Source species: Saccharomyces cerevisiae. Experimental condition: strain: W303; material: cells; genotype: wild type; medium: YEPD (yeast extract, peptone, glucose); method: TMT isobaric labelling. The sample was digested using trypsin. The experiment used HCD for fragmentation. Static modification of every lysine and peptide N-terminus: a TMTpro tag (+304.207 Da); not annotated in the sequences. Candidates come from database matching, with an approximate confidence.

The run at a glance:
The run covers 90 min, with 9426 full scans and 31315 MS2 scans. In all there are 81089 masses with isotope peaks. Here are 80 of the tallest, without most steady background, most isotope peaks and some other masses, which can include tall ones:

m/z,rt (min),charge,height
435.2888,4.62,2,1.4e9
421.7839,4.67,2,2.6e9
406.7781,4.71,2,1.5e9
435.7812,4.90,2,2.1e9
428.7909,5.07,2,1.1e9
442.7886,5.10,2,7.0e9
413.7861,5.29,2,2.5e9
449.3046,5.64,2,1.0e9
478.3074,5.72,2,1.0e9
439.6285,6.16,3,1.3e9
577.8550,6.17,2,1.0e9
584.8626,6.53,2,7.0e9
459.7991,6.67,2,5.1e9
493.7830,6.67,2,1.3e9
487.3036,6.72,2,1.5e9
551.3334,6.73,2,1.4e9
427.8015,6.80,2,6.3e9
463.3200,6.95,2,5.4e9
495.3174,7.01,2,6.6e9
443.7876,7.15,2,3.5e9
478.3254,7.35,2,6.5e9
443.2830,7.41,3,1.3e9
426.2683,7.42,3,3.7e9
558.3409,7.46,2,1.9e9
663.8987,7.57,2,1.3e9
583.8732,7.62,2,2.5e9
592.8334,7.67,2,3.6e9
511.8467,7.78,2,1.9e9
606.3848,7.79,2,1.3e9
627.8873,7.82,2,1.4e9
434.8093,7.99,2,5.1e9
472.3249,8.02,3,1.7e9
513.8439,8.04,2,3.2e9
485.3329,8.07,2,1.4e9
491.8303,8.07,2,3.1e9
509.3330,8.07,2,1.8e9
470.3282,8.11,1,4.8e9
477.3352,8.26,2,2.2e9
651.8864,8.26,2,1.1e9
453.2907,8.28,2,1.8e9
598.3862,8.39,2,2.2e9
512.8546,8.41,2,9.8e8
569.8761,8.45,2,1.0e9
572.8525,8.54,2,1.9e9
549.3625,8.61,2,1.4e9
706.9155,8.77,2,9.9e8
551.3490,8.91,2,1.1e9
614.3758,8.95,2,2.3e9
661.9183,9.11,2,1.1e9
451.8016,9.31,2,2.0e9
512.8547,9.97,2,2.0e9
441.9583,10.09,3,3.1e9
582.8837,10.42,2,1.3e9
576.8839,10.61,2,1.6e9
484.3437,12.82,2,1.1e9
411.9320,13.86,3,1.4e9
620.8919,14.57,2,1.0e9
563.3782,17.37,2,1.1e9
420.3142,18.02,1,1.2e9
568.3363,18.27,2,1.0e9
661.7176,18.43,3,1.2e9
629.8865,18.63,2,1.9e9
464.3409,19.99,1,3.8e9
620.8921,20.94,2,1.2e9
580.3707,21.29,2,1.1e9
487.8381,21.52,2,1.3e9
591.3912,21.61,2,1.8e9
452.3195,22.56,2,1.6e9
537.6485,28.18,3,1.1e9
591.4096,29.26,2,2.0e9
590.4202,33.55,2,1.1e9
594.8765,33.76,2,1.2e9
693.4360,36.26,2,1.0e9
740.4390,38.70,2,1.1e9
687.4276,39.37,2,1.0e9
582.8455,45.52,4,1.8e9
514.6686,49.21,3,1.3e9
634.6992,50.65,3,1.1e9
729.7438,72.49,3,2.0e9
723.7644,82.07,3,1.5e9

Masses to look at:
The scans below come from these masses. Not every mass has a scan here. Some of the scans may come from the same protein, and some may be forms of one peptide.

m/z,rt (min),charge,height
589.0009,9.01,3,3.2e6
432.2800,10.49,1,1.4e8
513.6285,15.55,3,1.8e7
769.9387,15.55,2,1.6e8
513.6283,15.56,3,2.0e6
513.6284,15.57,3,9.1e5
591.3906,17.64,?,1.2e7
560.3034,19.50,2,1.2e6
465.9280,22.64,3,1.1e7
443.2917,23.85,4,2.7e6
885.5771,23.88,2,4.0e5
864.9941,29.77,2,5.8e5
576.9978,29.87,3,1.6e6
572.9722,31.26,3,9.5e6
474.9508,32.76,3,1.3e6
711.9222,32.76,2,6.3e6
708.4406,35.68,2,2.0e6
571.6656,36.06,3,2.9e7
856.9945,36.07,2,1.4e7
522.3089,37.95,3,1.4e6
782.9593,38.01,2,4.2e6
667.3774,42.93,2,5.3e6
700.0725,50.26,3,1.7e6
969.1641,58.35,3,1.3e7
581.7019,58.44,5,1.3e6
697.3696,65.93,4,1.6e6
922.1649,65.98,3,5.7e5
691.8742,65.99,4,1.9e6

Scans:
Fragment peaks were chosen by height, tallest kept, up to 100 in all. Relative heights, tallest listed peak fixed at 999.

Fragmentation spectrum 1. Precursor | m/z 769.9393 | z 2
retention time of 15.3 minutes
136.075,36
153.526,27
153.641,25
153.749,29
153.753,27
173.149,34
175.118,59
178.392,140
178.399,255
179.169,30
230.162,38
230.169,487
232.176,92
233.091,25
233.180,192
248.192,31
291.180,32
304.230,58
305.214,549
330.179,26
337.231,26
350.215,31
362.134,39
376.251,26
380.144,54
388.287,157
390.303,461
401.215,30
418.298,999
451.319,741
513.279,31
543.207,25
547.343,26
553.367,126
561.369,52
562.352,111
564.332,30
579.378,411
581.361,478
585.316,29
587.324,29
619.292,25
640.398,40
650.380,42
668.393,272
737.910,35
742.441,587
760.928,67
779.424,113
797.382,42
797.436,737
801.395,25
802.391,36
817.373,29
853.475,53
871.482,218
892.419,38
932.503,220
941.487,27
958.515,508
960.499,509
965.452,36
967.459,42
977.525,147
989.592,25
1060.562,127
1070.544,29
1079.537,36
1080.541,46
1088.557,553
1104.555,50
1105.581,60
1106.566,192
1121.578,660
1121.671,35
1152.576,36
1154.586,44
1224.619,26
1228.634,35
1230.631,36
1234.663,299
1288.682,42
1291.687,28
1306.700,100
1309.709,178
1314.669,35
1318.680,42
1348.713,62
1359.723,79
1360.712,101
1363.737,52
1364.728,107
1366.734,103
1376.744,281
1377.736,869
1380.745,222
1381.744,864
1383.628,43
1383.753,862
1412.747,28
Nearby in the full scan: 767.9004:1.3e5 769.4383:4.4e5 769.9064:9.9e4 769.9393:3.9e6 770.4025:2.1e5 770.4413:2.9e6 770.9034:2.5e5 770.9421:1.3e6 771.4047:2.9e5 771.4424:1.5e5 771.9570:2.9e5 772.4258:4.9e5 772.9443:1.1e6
Peptide candidates:
1. LYSEYQK	confident, 99%
Labelled peaks: 418.298: b1; 451.319: y1; 797.436: b4; 1121.578: y6; 742.441: y3; 1088.557: b6; 305.214: whole tag; 960.499: b5; 958.515: y5; 581.361: b2; 390.303: a1; 579.378: y2; 668.393: b3; 932.503: a5; 871.482: y4; 1060.562: a6; 553.367: a2; 779.424: b4-18; 562.352: y2-17; 760.928: parent-18^2; 380.144: internal-YSE; 853.475: y4-18; 561.369: y2-18; 1104.555: y6-17; 650.380: b3-18; 640.398: a3; 362.134: internal-YSE-18; 136.075: imm Y; 1070.544: b6-18; 941.487: y5-17; 543.207: internal-YSEY

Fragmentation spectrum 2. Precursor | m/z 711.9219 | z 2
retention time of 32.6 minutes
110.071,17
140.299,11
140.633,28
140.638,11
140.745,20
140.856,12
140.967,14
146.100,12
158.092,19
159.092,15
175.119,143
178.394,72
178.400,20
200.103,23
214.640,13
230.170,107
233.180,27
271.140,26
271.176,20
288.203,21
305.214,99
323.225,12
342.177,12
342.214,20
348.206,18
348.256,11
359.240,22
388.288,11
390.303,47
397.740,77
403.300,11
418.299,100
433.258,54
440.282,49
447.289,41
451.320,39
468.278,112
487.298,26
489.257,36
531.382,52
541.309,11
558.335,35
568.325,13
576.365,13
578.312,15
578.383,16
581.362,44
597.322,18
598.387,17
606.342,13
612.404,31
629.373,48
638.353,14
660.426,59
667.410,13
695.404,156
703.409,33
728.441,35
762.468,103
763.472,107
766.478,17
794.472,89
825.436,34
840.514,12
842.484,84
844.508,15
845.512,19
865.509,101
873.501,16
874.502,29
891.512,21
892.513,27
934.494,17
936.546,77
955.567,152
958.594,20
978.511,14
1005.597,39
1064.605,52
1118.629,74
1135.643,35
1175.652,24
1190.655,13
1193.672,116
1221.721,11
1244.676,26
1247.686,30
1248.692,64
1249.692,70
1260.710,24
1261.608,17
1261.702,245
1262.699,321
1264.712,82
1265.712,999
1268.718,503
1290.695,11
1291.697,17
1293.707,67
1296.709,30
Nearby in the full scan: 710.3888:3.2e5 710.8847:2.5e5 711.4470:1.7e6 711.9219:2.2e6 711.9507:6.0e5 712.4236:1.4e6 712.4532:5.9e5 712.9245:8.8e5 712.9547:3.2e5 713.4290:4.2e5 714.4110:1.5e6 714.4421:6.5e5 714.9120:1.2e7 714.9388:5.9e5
Peptide candidates:
1. YLNVAAQAIR	confident, 99%
Labelled peaks: 695.404: b3; 955.567: y9; 175.119: y1; 468.278: b1; 865.509: b5; 305.214: whole tag; 794.472: b4; 842.484: y8; 936.546: b6; 1064.605: b7; 440.282: a1; 629.373: y6; 581.362: b2; 728.441: y7; 558.335: y5; 1135.643: b8; 703.409: parent-17^2; 487.298: y4; 271.140: internal-AAQ; 359.240: y3; 288.203: y2; 342.214: y3-17; 271.176: y2-17; 158.092: y1-17; 766.478: a4; 667.410: a3; 342.177: internal-AAQA; 541.309: y5-17

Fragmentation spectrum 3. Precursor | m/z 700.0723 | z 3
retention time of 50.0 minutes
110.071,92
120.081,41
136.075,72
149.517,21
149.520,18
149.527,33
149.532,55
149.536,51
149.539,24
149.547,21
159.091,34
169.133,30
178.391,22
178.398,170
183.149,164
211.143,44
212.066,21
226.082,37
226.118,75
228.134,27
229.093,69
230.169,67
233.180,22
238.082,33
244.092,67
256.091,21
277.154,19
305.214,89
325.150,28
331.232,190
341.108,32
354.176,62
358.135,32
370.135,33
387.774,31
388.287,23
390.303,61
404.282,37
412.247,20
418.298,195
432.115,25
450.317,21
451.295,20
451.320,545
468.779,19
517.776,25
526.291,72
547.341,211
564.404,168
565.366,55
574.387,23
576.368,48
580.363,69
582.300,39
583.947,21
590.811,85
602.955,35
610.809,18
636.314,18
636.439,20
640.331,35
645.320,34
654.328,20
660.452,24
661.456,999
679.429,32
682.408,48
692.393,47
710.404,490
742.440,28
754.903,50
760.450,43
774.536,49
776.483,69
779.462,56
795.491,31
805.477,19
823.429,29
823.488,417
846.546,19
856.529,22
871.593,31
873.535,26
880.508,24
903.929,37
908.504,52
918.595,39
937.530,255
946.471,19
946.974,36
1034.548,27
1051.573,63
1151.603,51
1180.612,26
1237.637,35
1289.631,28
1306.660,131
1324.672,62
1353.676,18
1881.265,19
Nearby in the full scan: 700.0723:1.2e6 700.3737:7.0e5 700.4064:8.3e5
Peptide candidates:
1. IEYLNNEGSLPIK	confident, 99%
Labelled peaks: 661.456: y3; 451.320: y1; 710.404: b3; 823.488: b4; 937.530: b5; 547.341: b2; 418.298: b1; 331.232: y3^2; 564.404: y2; 183.149: internal-LP-28; 1306.660: b9-18; 305.214: whole tag; 136.075: imm Y; 229.093: internal-NN; 244.092: internal-NE; 1051.573: b6; 1324.672: b9; 390.303: a1; 774.536: y4; 682.408: a3; 692.393: b3-18; 211.143: internal-LP; 918.595: y6; 226.082: internal-NE-18; 1237.637: b8; 358.135: internal-NNE; 387.774: y4^2; 795.491: a4; 1034.548: b6-17; 228.134: internal-LN; 1180.612: b7; 805.477: b4-18; 277.154: internal-YL

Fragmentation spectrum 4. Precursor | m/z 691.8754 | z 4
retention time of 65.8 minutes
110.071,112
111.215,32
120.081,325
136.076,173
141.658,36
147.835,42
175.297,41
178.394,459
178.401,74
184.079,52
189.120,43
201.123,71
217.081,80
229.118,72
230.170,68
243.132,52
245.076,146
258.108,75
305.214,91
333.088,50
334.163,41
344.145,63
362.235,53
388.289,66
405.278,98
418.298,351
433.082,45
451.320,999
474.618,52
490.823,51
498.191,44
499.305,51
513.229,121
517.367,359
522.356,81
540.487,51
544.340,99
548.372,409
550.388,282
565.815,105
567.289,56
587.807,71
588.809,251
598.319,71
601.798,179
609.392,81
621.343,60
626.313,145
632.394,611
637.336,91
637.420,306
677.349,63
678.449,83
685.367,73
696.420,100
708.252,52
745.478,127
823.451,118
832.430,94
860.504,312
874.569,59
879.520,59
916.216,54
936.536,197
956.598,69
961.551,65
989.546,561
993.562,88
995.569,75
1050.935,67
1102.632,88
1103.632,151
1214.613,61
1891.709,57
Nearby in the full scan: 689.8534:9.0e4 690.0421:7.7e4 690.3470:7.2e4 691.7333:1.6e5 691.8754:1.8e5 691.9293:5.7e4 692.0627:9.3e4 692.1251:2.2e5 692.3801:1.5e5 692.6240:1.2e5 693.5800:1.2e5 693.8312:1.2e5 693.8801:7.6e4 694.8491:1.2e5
Peptide candidates:
1. LVDLDELFEQQHNNQSVK	confident, 99%
Labelled peaks: 451.320: y1; 632.394: b3; 989.546: b6; 517.367: b2; 418.298: b1; 120.081: imm F; 860.504: b5; 637.420: y3; 550.388: y2; 245.076: internal-DE; 745.478: b4; 110.071: imm H; 565.815: y7^2; 305.214: whole tag; 993.562: y6; 1102.632: b7; 217.081: internal-DE-28; 258.108: internal-EQ; 685.367: y9-17^2; 229.118: internal-DL; 201.123: internal-DL-28; 961.551: a6; 344.145: internal-DLD; 879.520: y5; 243.132: internal-EL

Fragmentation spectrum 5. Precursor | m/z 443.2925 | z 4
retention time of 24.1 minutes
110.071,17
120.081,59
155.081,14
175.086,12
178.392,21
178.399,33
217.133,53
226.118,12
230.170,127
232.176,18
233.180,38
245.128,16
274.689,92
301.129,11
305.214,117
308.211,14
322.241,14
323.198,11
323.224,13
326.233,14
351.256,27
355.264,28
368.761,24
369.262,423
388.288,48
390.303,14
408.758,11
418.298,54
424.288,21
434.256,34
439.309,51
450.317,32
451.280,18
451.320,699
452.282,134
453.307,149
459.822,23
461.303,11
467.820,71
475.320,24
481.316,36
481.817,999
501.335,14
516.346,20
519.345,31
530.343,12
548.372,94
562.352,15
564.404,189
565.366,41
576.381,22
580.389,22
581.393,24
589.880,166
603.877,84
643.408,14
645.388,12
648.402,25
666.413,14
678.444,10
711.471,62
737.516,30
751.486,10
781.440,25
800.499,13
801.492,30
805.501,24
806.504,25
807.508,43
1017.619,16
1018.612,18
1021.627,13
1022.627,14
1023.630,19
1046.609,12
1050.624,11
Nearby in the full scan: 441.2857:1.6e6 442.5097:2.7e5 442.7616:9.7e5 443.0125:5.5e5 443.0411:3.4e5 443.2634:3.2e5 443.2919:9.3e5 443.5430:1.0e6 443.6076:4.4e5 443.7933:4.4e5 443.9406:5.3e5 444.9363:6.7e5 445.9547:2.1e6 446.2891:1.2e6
Peptide candidates:
1. KPAGPFIK	confident, 99%
Labelled peaks: 481.817: b4^2; 451.320: y1; 369.262: b1^2; 564.404: y2; 453.307: b3^2; 305.214: whole tag; 603.877: b6^2; 711.471: y3; 120.081: imm F; 217.133: internal-PF-28; 737.516: b1; 245.128: internal-PF; 155.081: internal-GP; 226.118: internal-PAG; 530.343: b5^2

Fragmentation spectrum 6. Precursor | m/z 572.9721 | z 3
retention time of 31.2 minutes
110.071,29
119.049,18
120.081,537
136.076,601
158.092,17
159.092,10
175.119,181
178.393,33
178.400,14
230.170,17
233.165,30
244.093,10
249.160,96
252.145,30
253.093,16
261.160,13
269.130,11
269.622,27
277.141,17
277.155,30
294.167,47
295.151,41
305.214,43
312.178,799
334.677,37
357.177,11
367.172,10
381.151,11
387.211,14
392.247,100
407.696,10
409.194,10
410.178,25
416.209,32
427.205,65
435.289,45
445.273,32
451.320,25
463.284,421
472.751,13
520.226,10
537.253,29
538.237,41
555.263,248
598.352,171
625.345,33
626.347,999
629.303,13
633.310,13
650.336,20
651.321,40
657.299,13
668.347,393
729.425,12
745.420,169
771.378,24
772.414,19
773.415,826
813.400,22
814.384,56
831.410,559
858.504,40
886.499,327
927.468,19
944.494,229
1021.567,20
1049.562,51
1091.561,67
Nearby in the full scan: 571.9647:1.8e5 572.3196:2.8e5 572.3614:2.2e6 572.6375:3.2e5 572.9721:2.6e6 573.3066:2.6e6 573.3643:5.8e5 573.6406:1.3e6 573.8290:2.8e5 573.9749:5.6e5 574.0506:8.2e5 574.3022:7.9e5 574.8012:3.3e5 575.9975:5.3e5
Peptide candidates:
1. SAYFLYLQDHR	confident, 99%
Labelled peaks: 626.347: b3; 773.415: b4; 312.178: y2; 136.076: imm Y; 831.410: y6; 120.081: imm F; 463.284: b2; 668.347: y5; 886.499: b5; 555.263: y4; 944.494: y7; 175.119: y1; 598.352: a3; 745.420: a4; 392.247: b1; 249.160: internal-LY-28; 1091.561: y8; 427.205: y3; 814.384: y6-17; 1049.562: b6; 294.167: y2-18; 435.289: a2; 305.214: whole tag; 295.151: y2-17; 538.237: y4-17; 858.504: a5; 651.321: y5-17; 334.677: y5^2; 416.209: y6^2; 445.273: b2-18; 277.155: internal-LY; 233.165: internal-FL-28; 537.253: y4-18; 110.071: imm H; 269.622: y4-17^2; 410.178: y3-17; 813.400: y6-18; 650.336: y5-18; 1021.567: a6; 927.468: y7-17; 158.092: y1-17; 253.093: internal-DH; 261.160: internal-FL; 472.751: y7^2; 357.177: internal-LQD; 381.151: internal-QDH; 269.130: y4-18^2; 244.093: internal-QD; 409.194: y3-18; 407.696: y6-17^2

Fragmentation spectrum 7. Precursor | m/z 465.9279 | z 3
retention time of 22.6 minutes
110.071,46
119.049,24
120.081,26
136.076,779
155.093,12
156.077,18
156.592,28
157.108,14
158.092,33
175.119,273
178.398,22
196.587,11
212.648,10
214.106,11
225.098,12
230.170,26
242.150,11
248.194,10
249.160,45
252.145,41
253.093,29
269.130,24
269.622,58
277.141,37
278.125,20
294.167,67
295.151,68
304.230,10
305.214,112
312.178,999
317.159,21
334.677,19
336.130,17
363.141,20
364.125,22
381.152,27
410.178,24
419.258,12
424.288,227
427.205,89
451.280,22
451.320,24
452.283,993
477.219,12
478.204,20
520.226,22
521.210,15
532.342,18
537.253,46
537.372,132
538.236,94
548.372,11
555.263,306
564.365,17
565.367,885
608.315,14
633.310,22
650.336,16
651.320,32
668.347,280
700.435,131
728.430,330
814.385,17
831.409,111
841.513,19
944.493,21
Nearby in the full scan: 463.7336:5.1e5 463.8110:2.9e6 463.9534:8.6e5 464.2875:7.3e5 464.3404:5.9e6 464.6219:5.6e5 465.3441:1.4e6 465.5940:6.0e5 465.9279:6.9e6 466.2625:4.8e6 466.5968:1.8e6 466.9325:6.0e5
Relative to scan 6, the neutral mass is about 321.13 Da lighter. Recurring here: scan 6's y1, y2, y3, y4, y5, y5^2, y6 and y7. Moved by the same mass: that scan's b4 to 452.283 (b1 here), b5 to 565.367 (b2 here), b6 to 728.430 (b3 here).
Peptide candidates:
1. FLYLQDHR	confident, 99%
Labelled peaks: 312.178: y2; 452.283: b1; 565.367: b2; 136.076: imm Y; 728.430: b3; 555.263: y4; 668.347: y5; 175.119: y1; 424.288: a1; 537.372: a2; 700.435: a3; 305.214: whole tag; 831.409: y6; 538.236: y4-17; 427.205: y3; 295.151: y2-17; 294.167: y2-18; 269.622: y4-17^2; 110.071: imm H; 537.253: y4-18; 158.092: y1-17; 651.320: y5-17; 253.093: internal-DH; 156.592: y2^2; 381.152: internal-QDH; 120.081: imm F; 269.130: y4-18^2; 410.178: y3-17; 944.493: y7; 841.513: b4; 334.677: y5^2; 814.385: y6-17; 650.336: y5-18; 157.108: y1-18; 225.098: internal-DH-28; 242.150: internal-LQ; 214.106: y3^2

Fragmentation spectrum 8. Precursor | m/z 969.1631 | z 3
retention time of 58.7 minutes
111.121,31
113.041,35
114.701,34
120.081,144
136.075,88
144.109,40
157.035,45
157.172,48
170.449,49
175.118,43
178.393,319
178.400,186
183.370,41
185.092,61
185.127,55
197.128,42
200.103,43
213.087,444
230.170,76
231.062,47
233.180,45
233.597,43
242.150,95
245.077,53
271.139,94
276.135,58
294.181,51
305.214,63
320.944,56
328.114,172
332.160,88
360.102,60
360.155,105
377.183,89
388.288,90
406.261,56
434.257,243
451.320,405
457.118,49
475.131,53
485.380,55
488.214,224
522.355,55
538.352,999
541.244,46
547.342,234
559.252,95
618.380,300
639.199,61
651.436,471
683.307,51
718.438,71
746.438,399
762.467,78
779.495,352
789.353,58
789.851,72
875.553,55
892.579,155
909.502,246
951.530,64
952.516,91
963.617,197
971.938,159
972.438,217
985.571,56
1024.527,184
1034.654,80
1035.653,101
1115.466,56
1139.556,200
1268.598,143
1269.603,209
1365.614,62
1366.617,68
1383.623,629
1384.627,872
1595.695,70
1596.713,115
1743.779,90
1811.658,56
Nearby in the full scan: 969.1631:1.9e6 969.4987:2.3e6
Peptide candidates:
1. ELAQYDDEDPDFQAALQLSK with an M+1 precursor	confident, 98%
Labelled peaks: 538.352: y2; 1384.627: b9 iso1; 1383.623: b9; 651.436: y3; 213.087: internal-DP; 451.320: y1; 746.438: b4; 779.495: y4; 618.380: b3; 909.502: b5; 434.257: b1; 547.342: b2; 488.214: internal-PDFQ; 1269.603: b8 iso1; 1139.556: b7; 963.617: y6; 1024.527: b6; 328.114: internal-DPD; 892.579: y5; 120.081: imm F; 1268.598: b8; 360.155: internal-PDF; 1035.653: y7 iso1; 559.252: internal-PDFQA; 242.150: internal-LQ; 271.139: internal-QAA; 136.075: imm Y; 1034.654: y7; 762.467: y4-17; 718.438: a4; 1595.695: b11; 1366.617: b9-18 iso1; 305.214: whole tag; 1365.614: b9-18; 185.092: internal-DP-28; 360.102: internal-DDE; 276.135: internal-FQ; 406.261: a1; 875.553: y5-17; 185.127: internal-LA; 245.077: internal-DE; 475.131: internal-DDED; 231.062: internal-DD; 200.103: internal-AQ

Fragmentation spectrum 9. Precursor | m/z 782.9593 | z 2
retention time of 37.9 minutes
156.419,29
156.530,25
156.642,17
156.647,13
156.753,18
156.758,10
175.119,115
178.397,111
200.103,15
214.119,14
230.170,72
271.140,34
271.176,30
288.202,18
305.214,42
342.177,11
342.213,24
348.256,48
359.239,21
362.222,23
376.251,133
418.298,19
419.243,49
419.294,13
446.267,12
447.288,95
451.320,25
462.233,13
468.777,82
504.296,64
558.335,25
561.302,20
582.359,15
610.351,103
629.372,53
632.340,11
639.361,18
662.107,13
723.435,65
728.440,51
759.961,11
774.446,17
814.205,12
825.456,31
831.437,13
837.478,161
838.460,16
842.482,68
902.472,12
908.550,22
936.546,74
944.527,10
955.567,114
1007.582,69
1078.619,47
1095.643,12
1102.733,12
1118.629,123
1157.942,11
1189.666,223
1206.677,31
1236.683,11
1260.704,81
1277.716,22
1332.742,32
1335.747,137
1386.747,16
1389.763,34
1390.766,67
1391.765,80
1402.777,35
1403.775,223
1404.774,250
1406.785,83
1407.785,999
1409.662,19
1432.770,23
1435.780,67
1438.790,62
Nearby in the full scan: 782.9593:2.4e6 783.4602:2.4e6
Against scan 2, the neutral mass is about 142.07 Da heavier. Recurring here: scan 2's y1, y2, y3, y5, y6, y7, y8 and y9. Shifted by that mass: scan 2's b1 to 610.351 (b3 here), b2 to 723.435 (b4 here), b3 to 837.478 (b5 here), b4 to 936.546 (b6 here), b5 to 1007.582 (b7 here).
Peptide candidates:
1. AAYLNVAAQAIR	confident, 99%
Labelled peaks: 1189.666: y11; 837.478: b5; 376.251: b1; 1118.629: y10; 175.119: y1; 955.567: y9; 610.351: b3; 447.288: b2; 936.546: b6; 1007.582: b7; 842.482: y8; 723.435: b4; 629.372: y6; 728.440: y7; 348.256: a1; 1078.619: b8; 305.214: whole tag; 271.140: internal-AAQ; 825.456: y8-17; 1206.677: b9; 271.176: y2-17; 558.335: y5; 342.213: y3-17; 1277.716: b10; 908.550: a6; 359.239: y3; 288.202: y2; 774.446: parent-17^2; 582.359: a3; 462.233: internal-AYLN; 419.294: a2; 342.177: internal-AAQA

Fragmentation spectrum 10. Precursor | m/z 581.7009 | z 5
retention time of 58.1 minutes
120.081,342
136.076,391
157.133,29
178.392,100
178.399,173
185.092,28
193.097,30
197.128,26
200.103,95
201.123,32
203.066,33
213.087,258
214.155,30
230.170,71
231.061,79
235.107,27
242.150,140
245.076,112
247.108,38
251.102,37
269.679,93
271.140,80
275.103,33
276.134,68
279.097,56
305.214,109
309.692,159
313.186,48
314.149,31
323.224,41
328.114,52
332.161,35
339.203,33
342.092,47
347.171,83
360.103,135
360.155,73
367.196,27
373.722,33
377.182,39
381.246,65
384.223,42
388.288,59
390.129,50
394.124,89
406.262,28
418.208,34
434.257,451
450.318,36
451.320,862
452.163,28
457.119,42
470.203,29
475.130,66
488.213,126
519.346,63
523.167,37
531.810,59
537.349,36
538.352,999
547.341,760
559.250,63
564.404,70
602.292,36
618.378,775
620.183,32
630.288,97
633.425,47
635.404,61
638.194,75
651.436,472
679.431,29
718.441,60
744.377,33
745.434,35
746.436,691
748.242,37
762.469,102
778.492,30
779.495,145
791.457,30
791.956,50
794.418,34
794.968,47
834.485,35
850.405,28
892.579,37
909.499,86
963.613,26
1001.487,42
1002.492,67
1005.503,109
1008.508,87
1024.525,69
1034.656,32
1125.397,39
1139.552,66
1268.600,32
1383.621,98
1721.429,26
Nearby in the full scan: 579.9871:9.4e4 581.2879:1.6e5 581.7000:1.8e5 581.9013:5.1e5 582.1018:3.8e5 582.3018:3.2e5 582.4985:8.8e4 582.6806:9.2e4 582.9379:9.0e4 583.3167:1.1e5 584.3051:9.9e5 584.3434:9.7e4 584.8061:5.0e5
Peptide candidates:
1. ELAQYDDEDPDFQAALQLSK	confident, 99%
Labelled peaks: 538.352: y2; 451.320: y1; 618.378: b3; 547.341: b2; 746.436: b4; 651.436: y3; 434.257: b1; 136.076: imm Y; 120.081: imm F; 213.087: internal-DP; 779.495: y4; 242.150: internal-LQ; 360.103: internal-DDE; 488.213: internal-PDFQ; 245.076: internal-DE; 305.214: whole tag; 762.469: y4-17; 1383.621: b9; 630.288: internal-PDFQAA; 200.103: internal-AQ; 269.679: y2^2; 394.124: internal-YDD; 909.499: b5; 347.171: internal-FQA; 271.140: internal-QAA; 231.061: internal-DD; 360.155: internal-PDF; 1024.525: b6; 276.134: internal-FQ; 475.130: internal-DDED; 1139.552: b7; 381.246: y4-18^2; 559.250: internal-PDFQA; 519.346: a2; 718.441: a4; 279.097: internal-YD; 328.114: internal-DPD; 313.186: internal-LAQ; 633.425: y3-18; 342.092: internal-DDE-18; 384.223: internal-QAAL; 523.167: internal-YDDE; 892.579: y5; 251.102: internal-YD-28; 418.208: internal-FQAA; 203.066: internal-DD-28; 1034.656: y7; 1268.600: b8; 201.123: internal-LS; 214.155: internal-LQ-28; 185.092: internal-DP-28; 406.262: a1; 963.613: y6

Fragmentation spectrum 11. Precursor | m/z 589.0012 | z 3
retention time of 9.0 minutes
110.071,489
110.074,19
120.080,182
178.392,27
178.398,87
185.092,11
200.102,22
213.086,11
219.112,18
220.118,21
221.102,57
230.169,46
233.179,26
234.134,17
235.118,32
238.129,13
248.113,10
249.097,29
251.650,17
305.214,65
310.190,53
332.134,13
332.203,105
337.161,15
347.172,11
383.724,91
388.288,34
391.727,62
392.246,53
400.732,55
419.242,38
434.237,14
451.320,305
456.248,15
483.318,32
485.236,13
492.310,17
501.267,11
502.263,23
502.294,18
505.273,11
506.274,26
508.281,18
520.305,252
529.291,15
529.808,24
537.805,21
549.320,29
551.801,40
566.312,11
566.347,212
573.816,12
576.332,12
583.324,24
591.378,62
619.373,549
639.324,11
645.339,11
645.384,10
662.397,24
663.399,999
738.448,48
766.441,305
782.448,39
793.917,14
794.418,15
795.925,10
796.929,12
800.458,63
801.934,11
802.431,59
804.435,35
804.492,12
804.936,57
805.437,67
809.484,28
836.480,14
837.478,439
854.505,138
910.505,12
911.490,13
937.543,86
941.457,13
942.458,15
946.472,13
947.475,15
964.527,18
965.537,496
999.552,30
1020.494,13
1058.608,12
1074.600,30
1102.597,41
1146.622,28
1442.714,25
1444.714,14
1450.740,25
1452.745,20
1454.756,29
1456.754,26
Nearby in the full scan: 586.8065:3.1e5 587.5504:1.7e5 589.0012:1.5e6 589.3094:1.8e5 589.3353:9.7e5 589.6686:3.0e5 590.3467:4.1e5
Peptide candidates:
1. SQVFAQHPDK	confident, 99%
Labelled peaks: 663.399: y3; 619.373: b3; 965.537: b6; 110.071: imm H; 837.478: b5; 451.320: y1; 766.441: b4; 520.305: b2; 566.347: y2; 120.080: imm F; 332.203: y3^2; 937.543: a6; 305.214: whole tag; 800.458: y4; 591.378: a3; 391.727: y4-18^2; 400.732: y4^2; 392.246: b1; 738.448: a4; 1102.597: b7; 551.801: b7^2; 782.448: y4-18; 235.118: internal-HP; 999.552: y6; 1074.600: a7; 549.320: y2-17; 1146.622: y7; 809.484: a5; 583.324: parent-17^3; 200.102: internal-AQ; 219.112: internal-FA; 502.294: b2-18; 492.310: a2; 337.161: internal-AQH; 456.248: y5-17^2; 911.490: y5-17; 910.505: y5-18; 573.816: y7^2; 213.086: internal-PD; 347.172: internal-FAQ; 185.092: internal-PD-28; 645.384: y3-18

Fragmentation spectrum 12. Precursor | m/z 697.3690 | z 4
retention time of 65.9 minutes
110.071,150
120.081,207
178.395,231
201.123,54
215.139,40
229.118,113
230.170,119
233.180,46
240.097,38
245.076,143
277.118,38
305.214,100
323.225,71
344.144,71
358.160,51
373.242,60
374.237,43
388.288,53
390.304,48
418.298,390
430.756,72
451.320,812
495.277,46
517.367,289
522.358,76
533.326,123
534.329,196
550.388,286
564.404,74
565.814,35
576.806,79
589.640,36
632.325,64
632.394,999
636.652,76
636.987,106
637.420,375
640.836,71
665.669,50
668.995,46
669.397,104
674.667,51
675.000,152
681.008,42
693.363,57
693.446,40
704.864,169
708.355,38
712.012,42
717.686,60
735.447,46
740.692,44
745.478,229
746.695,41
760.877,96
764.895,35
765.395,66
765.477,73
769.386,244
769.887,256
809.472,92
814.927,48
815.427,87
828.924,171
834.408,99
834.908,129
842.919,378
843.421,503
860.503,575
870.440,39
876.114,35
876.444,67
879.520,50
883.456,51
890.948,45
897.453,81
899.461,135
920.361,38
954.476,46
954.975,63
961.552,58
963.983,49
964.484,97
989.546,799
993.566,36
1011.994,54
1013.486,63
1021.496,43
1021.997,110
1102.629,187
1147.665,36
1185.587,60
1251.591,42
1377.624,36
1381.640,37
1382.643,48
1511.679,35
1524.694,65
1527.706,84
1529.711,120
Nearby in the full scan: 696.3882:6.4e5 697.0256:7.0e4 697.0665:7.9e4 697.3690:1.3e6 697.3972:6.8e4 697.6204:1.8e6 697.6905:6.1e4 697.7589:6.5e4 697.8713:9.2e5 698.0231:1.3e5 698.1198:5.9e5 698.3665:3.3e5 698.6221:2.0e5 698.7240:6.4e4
Peptide candidates: unidentified

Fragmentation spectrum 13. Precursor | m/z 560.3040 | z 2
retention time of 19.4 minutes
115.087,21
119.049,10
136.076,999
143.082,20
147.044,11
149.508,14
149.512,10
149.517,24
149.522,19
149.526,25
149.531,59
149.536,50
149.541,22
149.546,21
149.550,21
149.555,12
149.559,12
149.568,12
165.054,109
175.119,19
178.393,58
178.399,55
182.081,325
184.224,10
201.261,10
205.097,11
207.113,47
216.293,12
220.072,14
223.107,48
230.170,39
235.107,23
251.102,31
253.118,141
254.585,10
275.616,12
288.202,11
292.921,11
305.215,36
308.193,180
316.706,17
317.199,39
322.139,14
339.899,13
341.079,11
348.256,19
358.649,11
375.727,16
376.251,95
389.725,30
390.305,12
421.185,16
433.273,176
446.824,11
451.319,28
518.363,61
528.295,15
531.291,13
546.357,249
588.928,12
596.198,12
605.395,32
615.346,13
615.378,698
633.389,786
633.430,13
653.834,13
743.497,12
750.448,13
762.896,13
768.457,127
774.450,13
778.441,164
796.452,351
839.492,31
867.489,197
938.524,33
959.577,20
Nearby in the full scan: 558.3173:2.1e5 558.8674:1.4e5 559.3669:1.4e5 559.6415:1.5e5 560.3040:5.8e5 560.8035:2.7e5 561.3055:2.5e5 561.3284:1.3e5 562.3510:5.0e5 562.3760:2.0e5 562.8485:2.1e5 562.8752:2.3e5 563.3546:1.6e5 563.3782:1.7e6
Peptide candidates:
1. AGISYAAY	confident, 99%
Labelled peaks: 136.076: imm Y; 633.389: b4; 615.378: b4-18; 796.452: b5; 182.081: y1; 546.357: b3; 867.489: b6; 433.273: b2; 778.441: b5-18; 253.118: y2; 768.457: a5; 376.251: b1; 518.363: a3; 223.107: internal-SY-28; 305.215: whole tag; 938.524: b7; 605.395: a4; 251.102: internal-SY; 839.492: a6; 235.107: y2-18; 115.087: internal-AA-28; 143.082: internal-AA; 348.256: a1; 322.139: internal-SYA

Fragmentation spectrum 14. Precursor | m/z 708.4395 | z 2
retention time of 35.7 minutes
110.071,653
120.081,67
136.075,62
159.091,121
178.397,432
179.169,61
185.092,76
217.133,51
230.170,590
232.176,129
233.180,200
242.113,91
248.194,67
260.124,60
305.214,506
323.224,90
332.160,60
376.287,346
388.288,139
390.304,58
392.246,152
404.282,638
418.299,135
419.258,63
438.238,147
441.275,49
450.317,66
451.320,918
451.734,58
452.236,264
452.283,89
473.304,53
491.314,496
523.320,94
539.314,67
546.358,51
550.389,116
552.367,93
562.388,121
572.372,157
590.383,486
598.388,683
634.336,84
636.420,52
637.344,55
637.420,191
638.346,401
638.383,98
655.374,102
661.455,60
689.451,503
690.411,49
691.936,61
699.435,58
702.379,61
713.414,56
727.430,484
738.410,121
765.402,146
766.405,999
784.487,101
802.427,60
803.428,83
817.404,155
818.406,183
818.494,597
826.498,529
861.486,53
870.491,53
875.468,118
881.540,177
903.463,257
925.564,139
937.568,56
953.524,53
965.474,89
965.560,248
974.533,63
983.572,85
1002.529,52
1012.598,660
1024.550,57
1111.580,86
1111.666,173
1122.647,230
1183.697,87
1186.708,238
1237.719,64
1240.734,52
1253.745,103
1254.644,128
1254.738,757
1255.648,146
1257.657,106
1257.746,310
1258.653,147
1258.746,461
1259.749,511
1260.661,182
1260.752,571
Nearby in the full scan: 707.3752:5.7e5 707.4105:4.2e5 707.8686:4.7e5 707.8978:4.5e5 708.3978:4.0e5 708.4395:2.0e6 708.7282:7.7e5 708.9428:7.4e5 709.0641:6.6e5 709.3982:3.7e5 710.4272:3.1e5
Peptide candidates:
1. VSVVEFK	confident, 99%
Labelled peaks: 451.320: y1; 598.388: y2; 1012.598: y6; 404.282: b1; 818.494: b5; 826.498: y4; 305.214: whole tag; 689.451: b4; 491.314: b2; 590.383: b3; 727.430: y3; 376.287: a1; 965.560: b6; 572.372: b3-18; 925.564: y5; 562.388: a3; 120.081: imm F; 661.455: a4; 699.435: parent-18^2; 937.568: a6; 473.304: b2-18

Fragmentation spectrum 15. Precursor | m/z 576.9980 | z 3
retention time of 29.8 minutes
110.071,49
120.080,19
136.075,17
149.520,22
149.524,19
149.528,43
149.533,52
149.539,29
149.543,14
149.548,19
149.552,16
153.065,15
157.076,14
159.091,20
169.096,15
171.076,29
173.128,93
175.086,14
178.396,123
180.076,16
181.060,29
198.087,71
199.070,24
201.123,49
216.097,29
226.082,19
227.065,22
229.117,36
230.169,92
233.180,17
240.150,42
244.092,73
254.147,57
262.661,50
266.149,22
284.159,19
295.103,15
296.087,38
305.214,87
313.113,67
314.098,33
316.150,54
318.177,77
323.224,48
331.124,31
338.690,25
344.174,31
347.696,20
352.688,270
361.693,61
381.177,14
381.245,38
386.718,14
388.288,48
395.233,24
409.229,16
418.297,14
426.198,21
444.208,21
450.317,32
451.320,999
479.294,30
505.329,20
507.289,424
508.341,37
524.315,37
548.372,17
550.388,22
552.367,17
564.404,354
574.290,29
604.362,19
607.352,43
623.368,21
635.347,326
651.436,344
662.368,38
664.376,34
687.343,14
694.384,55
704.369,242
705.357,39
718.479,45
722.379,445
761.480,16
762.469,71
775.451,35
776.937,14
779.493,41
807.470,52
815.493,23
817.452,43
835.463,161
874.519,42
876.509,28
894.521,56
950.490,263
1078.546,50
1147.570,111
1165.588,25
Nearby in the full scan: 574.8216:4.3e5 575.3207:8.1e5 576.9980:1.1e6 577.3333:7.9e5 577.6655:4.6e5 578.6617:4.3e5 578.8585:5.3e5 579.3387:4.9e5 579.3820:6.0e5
Peptide candidates:
1. W(ox)QSLDQSIK	fairly confident, 90%
Labelled peaks: 451.320: y1; 722.379: b3; 507.289: b1; 564.404: y2; 651.436: y3; 635.347: b2; 950.490: b5; 704.369: b3-18; 835.463: b4; 1147.570: b7-18; 173.128: internal-SL-28; 305.214: whole tag; 244.092: internal-DQ; 198.087: internal-QS-18; 762.469: y4-17; 313.113: internal-DQS-18; 894.521: y5; 694.384: a3; 316.150: internal-SLD; 807.470: a4; 1078.546: b6; 201.123: internal-SL; 607.352: a2; 817.452: b4-18; 779.493: y4; 705.357: b3-17; 381.245: y4-18^2; 229.117: internal-LD; 331.124: internal-DQS; 479.294: a1; 216.097: internal-QS; 876.509: y5-18; 1165.588: b7; 444.208: internal-QSLD; 159.091: imm W; 761.480: y4-18

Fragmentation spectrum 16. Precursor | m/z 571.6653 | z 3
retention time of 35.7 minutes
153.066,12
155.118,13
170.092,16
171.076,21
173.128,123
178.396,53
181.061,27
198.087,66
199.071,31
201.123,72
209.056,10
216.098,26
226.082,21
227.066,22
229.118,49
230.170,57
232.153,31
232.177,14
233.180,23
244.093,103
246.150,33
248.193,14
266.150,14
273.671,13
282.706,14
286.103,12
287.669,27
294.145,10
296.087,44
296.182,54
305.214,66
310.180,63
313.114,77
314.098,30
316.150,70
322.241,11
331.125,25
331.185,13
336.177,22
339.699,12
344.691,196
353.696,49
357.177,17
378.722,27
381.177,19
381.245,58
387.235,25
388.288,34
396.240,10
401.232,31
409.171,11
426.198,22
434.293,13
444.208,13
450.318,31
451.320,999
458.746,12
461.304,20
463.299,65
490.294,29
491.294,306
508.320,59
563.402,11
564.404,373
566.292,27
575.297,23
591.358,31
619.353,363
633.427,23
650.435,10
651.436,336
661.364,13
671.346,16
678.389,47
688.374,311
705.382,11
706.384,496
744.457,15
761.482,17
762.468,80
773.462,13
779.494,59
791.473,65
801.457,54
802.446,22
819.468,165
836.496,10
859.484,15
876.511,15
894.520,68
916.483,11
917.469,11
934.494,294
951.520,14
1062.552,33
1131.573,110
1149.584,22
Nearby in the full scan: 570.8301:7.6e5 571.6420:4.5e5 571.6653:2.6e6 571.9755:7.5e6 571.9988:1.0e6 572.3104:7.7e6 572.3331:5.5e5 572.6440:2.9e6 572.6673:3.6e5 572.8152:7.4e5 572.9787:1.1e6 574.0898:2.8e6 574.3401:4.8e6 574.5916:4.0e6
Compared with scan 15, this peptide measures about 16.00 Da lighter. Recurring here: scan 15's y1, y2, y3, y4 and y5. Moved by the same mass: that scan's b1 to 491.294, b2 to 619.353, b3 to 706.384, b4 to 819.468, b5 to 934.494.
Peptide candidates:
1. WQSLDQSIK	confident, 99%
Labelled peaks: 451.320: y1; 706.384: b3; 564.404: y2; 619.353: b2; 651.436: y3; 688.374: b3-18; 491.294: b1; 934.494: b5; 819.468: b4; 173.128: internal-SL-28; 1131.573: b7-18; 244.093: internal-DQ; 762.468: y4-17; 313.114: internal-DQS-18; 201.123: internal-SL; 316.150: internal-SLD; 894.520: y5; 305.214: whole tag; 198.087: internal-QS-18; 791.473: a4; 463.299: a1; 779.494: y4; 381.245: y4-18^2; 801.457: b4-18; 229.118: internal-LD; 678.389: a3; 1062.552: b6; 591.358: a2; 216.098: internal-QS; 331.125: internal-DQS; 633.427: y3-18; 1149.584: b7; 802.446: b4-17; 761.482: y4-18; 357.177: internal-LDQ; 876.511: y5-18; 282.706: y2^2; 444.208: internal-QSLD; 434.293: y1-17; 917.469: b5-17; 916.483: b5-18

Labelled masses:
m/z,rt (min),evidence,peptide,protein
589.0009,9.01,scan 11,SQVFAQHPDK,ABF2
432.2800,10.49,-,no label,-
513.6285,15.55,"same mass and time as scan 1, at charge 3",LYSEYQK,ABF2
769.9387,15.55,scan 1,LYSEYQK,ABF2
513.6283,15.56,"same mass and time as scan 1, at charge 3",LYSEYQK,ABF2
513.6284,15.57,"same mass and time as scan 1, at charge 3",LYSEYQK,ABF2
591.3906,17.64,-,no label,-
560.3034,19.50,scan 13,AGISYAAY,ATP15
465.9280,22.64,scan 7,FLYLQDHR,ABF2
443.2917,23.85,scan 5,KPAGPFIK,ABF2
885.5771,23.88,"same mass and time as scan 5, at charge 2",KPAGPFIK,ABF2
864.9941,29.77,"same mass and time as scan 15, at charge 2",W(ox)QSLDQSIK,ABF2
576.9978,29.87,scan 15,W(ox)QSLDQSIK,ABF2
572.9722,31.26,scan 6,SAYFLYLQDHR,ABF2
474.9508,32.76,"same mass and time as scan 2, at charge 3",YLNVAAQAIR,ATP15
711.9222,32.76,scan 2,YLNVAAQAIR,ATP15
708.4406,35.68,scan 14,VSVVEFK,SEC13
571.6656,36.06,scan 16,WQSLDQSIK,ABF2
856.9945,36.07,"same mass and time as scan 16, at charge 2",WQSLDQSIK,ABF2
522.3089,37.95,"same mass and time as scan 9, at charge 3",AAYLNVAAQAIR,ATP15
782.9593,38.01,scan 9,AAYLNVAAQAIR,ATP15
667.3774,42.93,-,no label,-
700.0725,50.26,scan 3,IEYLNNEGSLPIK,ARO1
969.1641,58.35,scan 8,ELAQYDDEDPDFQAALQLSK with an M+1 precursor,ENT2
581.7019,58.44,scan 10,ELAQYDDEDPDFQAALQLSK,ENT2
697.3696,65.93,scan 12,no label,-
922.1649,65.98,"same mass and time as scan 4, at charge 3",LVDLDELFEQQHNNQSVK,ARO1
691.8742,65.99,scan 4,LVDLDELFEQQHNNQSVK,ARO1

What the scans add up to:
- Scans 1, 5, 6, 7, 11, 15 and 16: 6 peptides of ARS-binding factor 2, mitochondrial (ABF2, Q02486). These scans cover residues 48-58, 99-105, 118-125, 132-141 and 154-162 of its 183 residues.
- Scans 2, 9 and 13: 3 peptides of ATP synthase subunit epsilon, mitochondrial (ATP15, P21306). These scans cover residues 7-23 of its 62 residues.
- Scans 3 and 4: 2 peptides of Pentafunctional AROM polypeptide (ARO1, P08566). These scans cover residues 549-561 and 916-933 of its 1588 residues.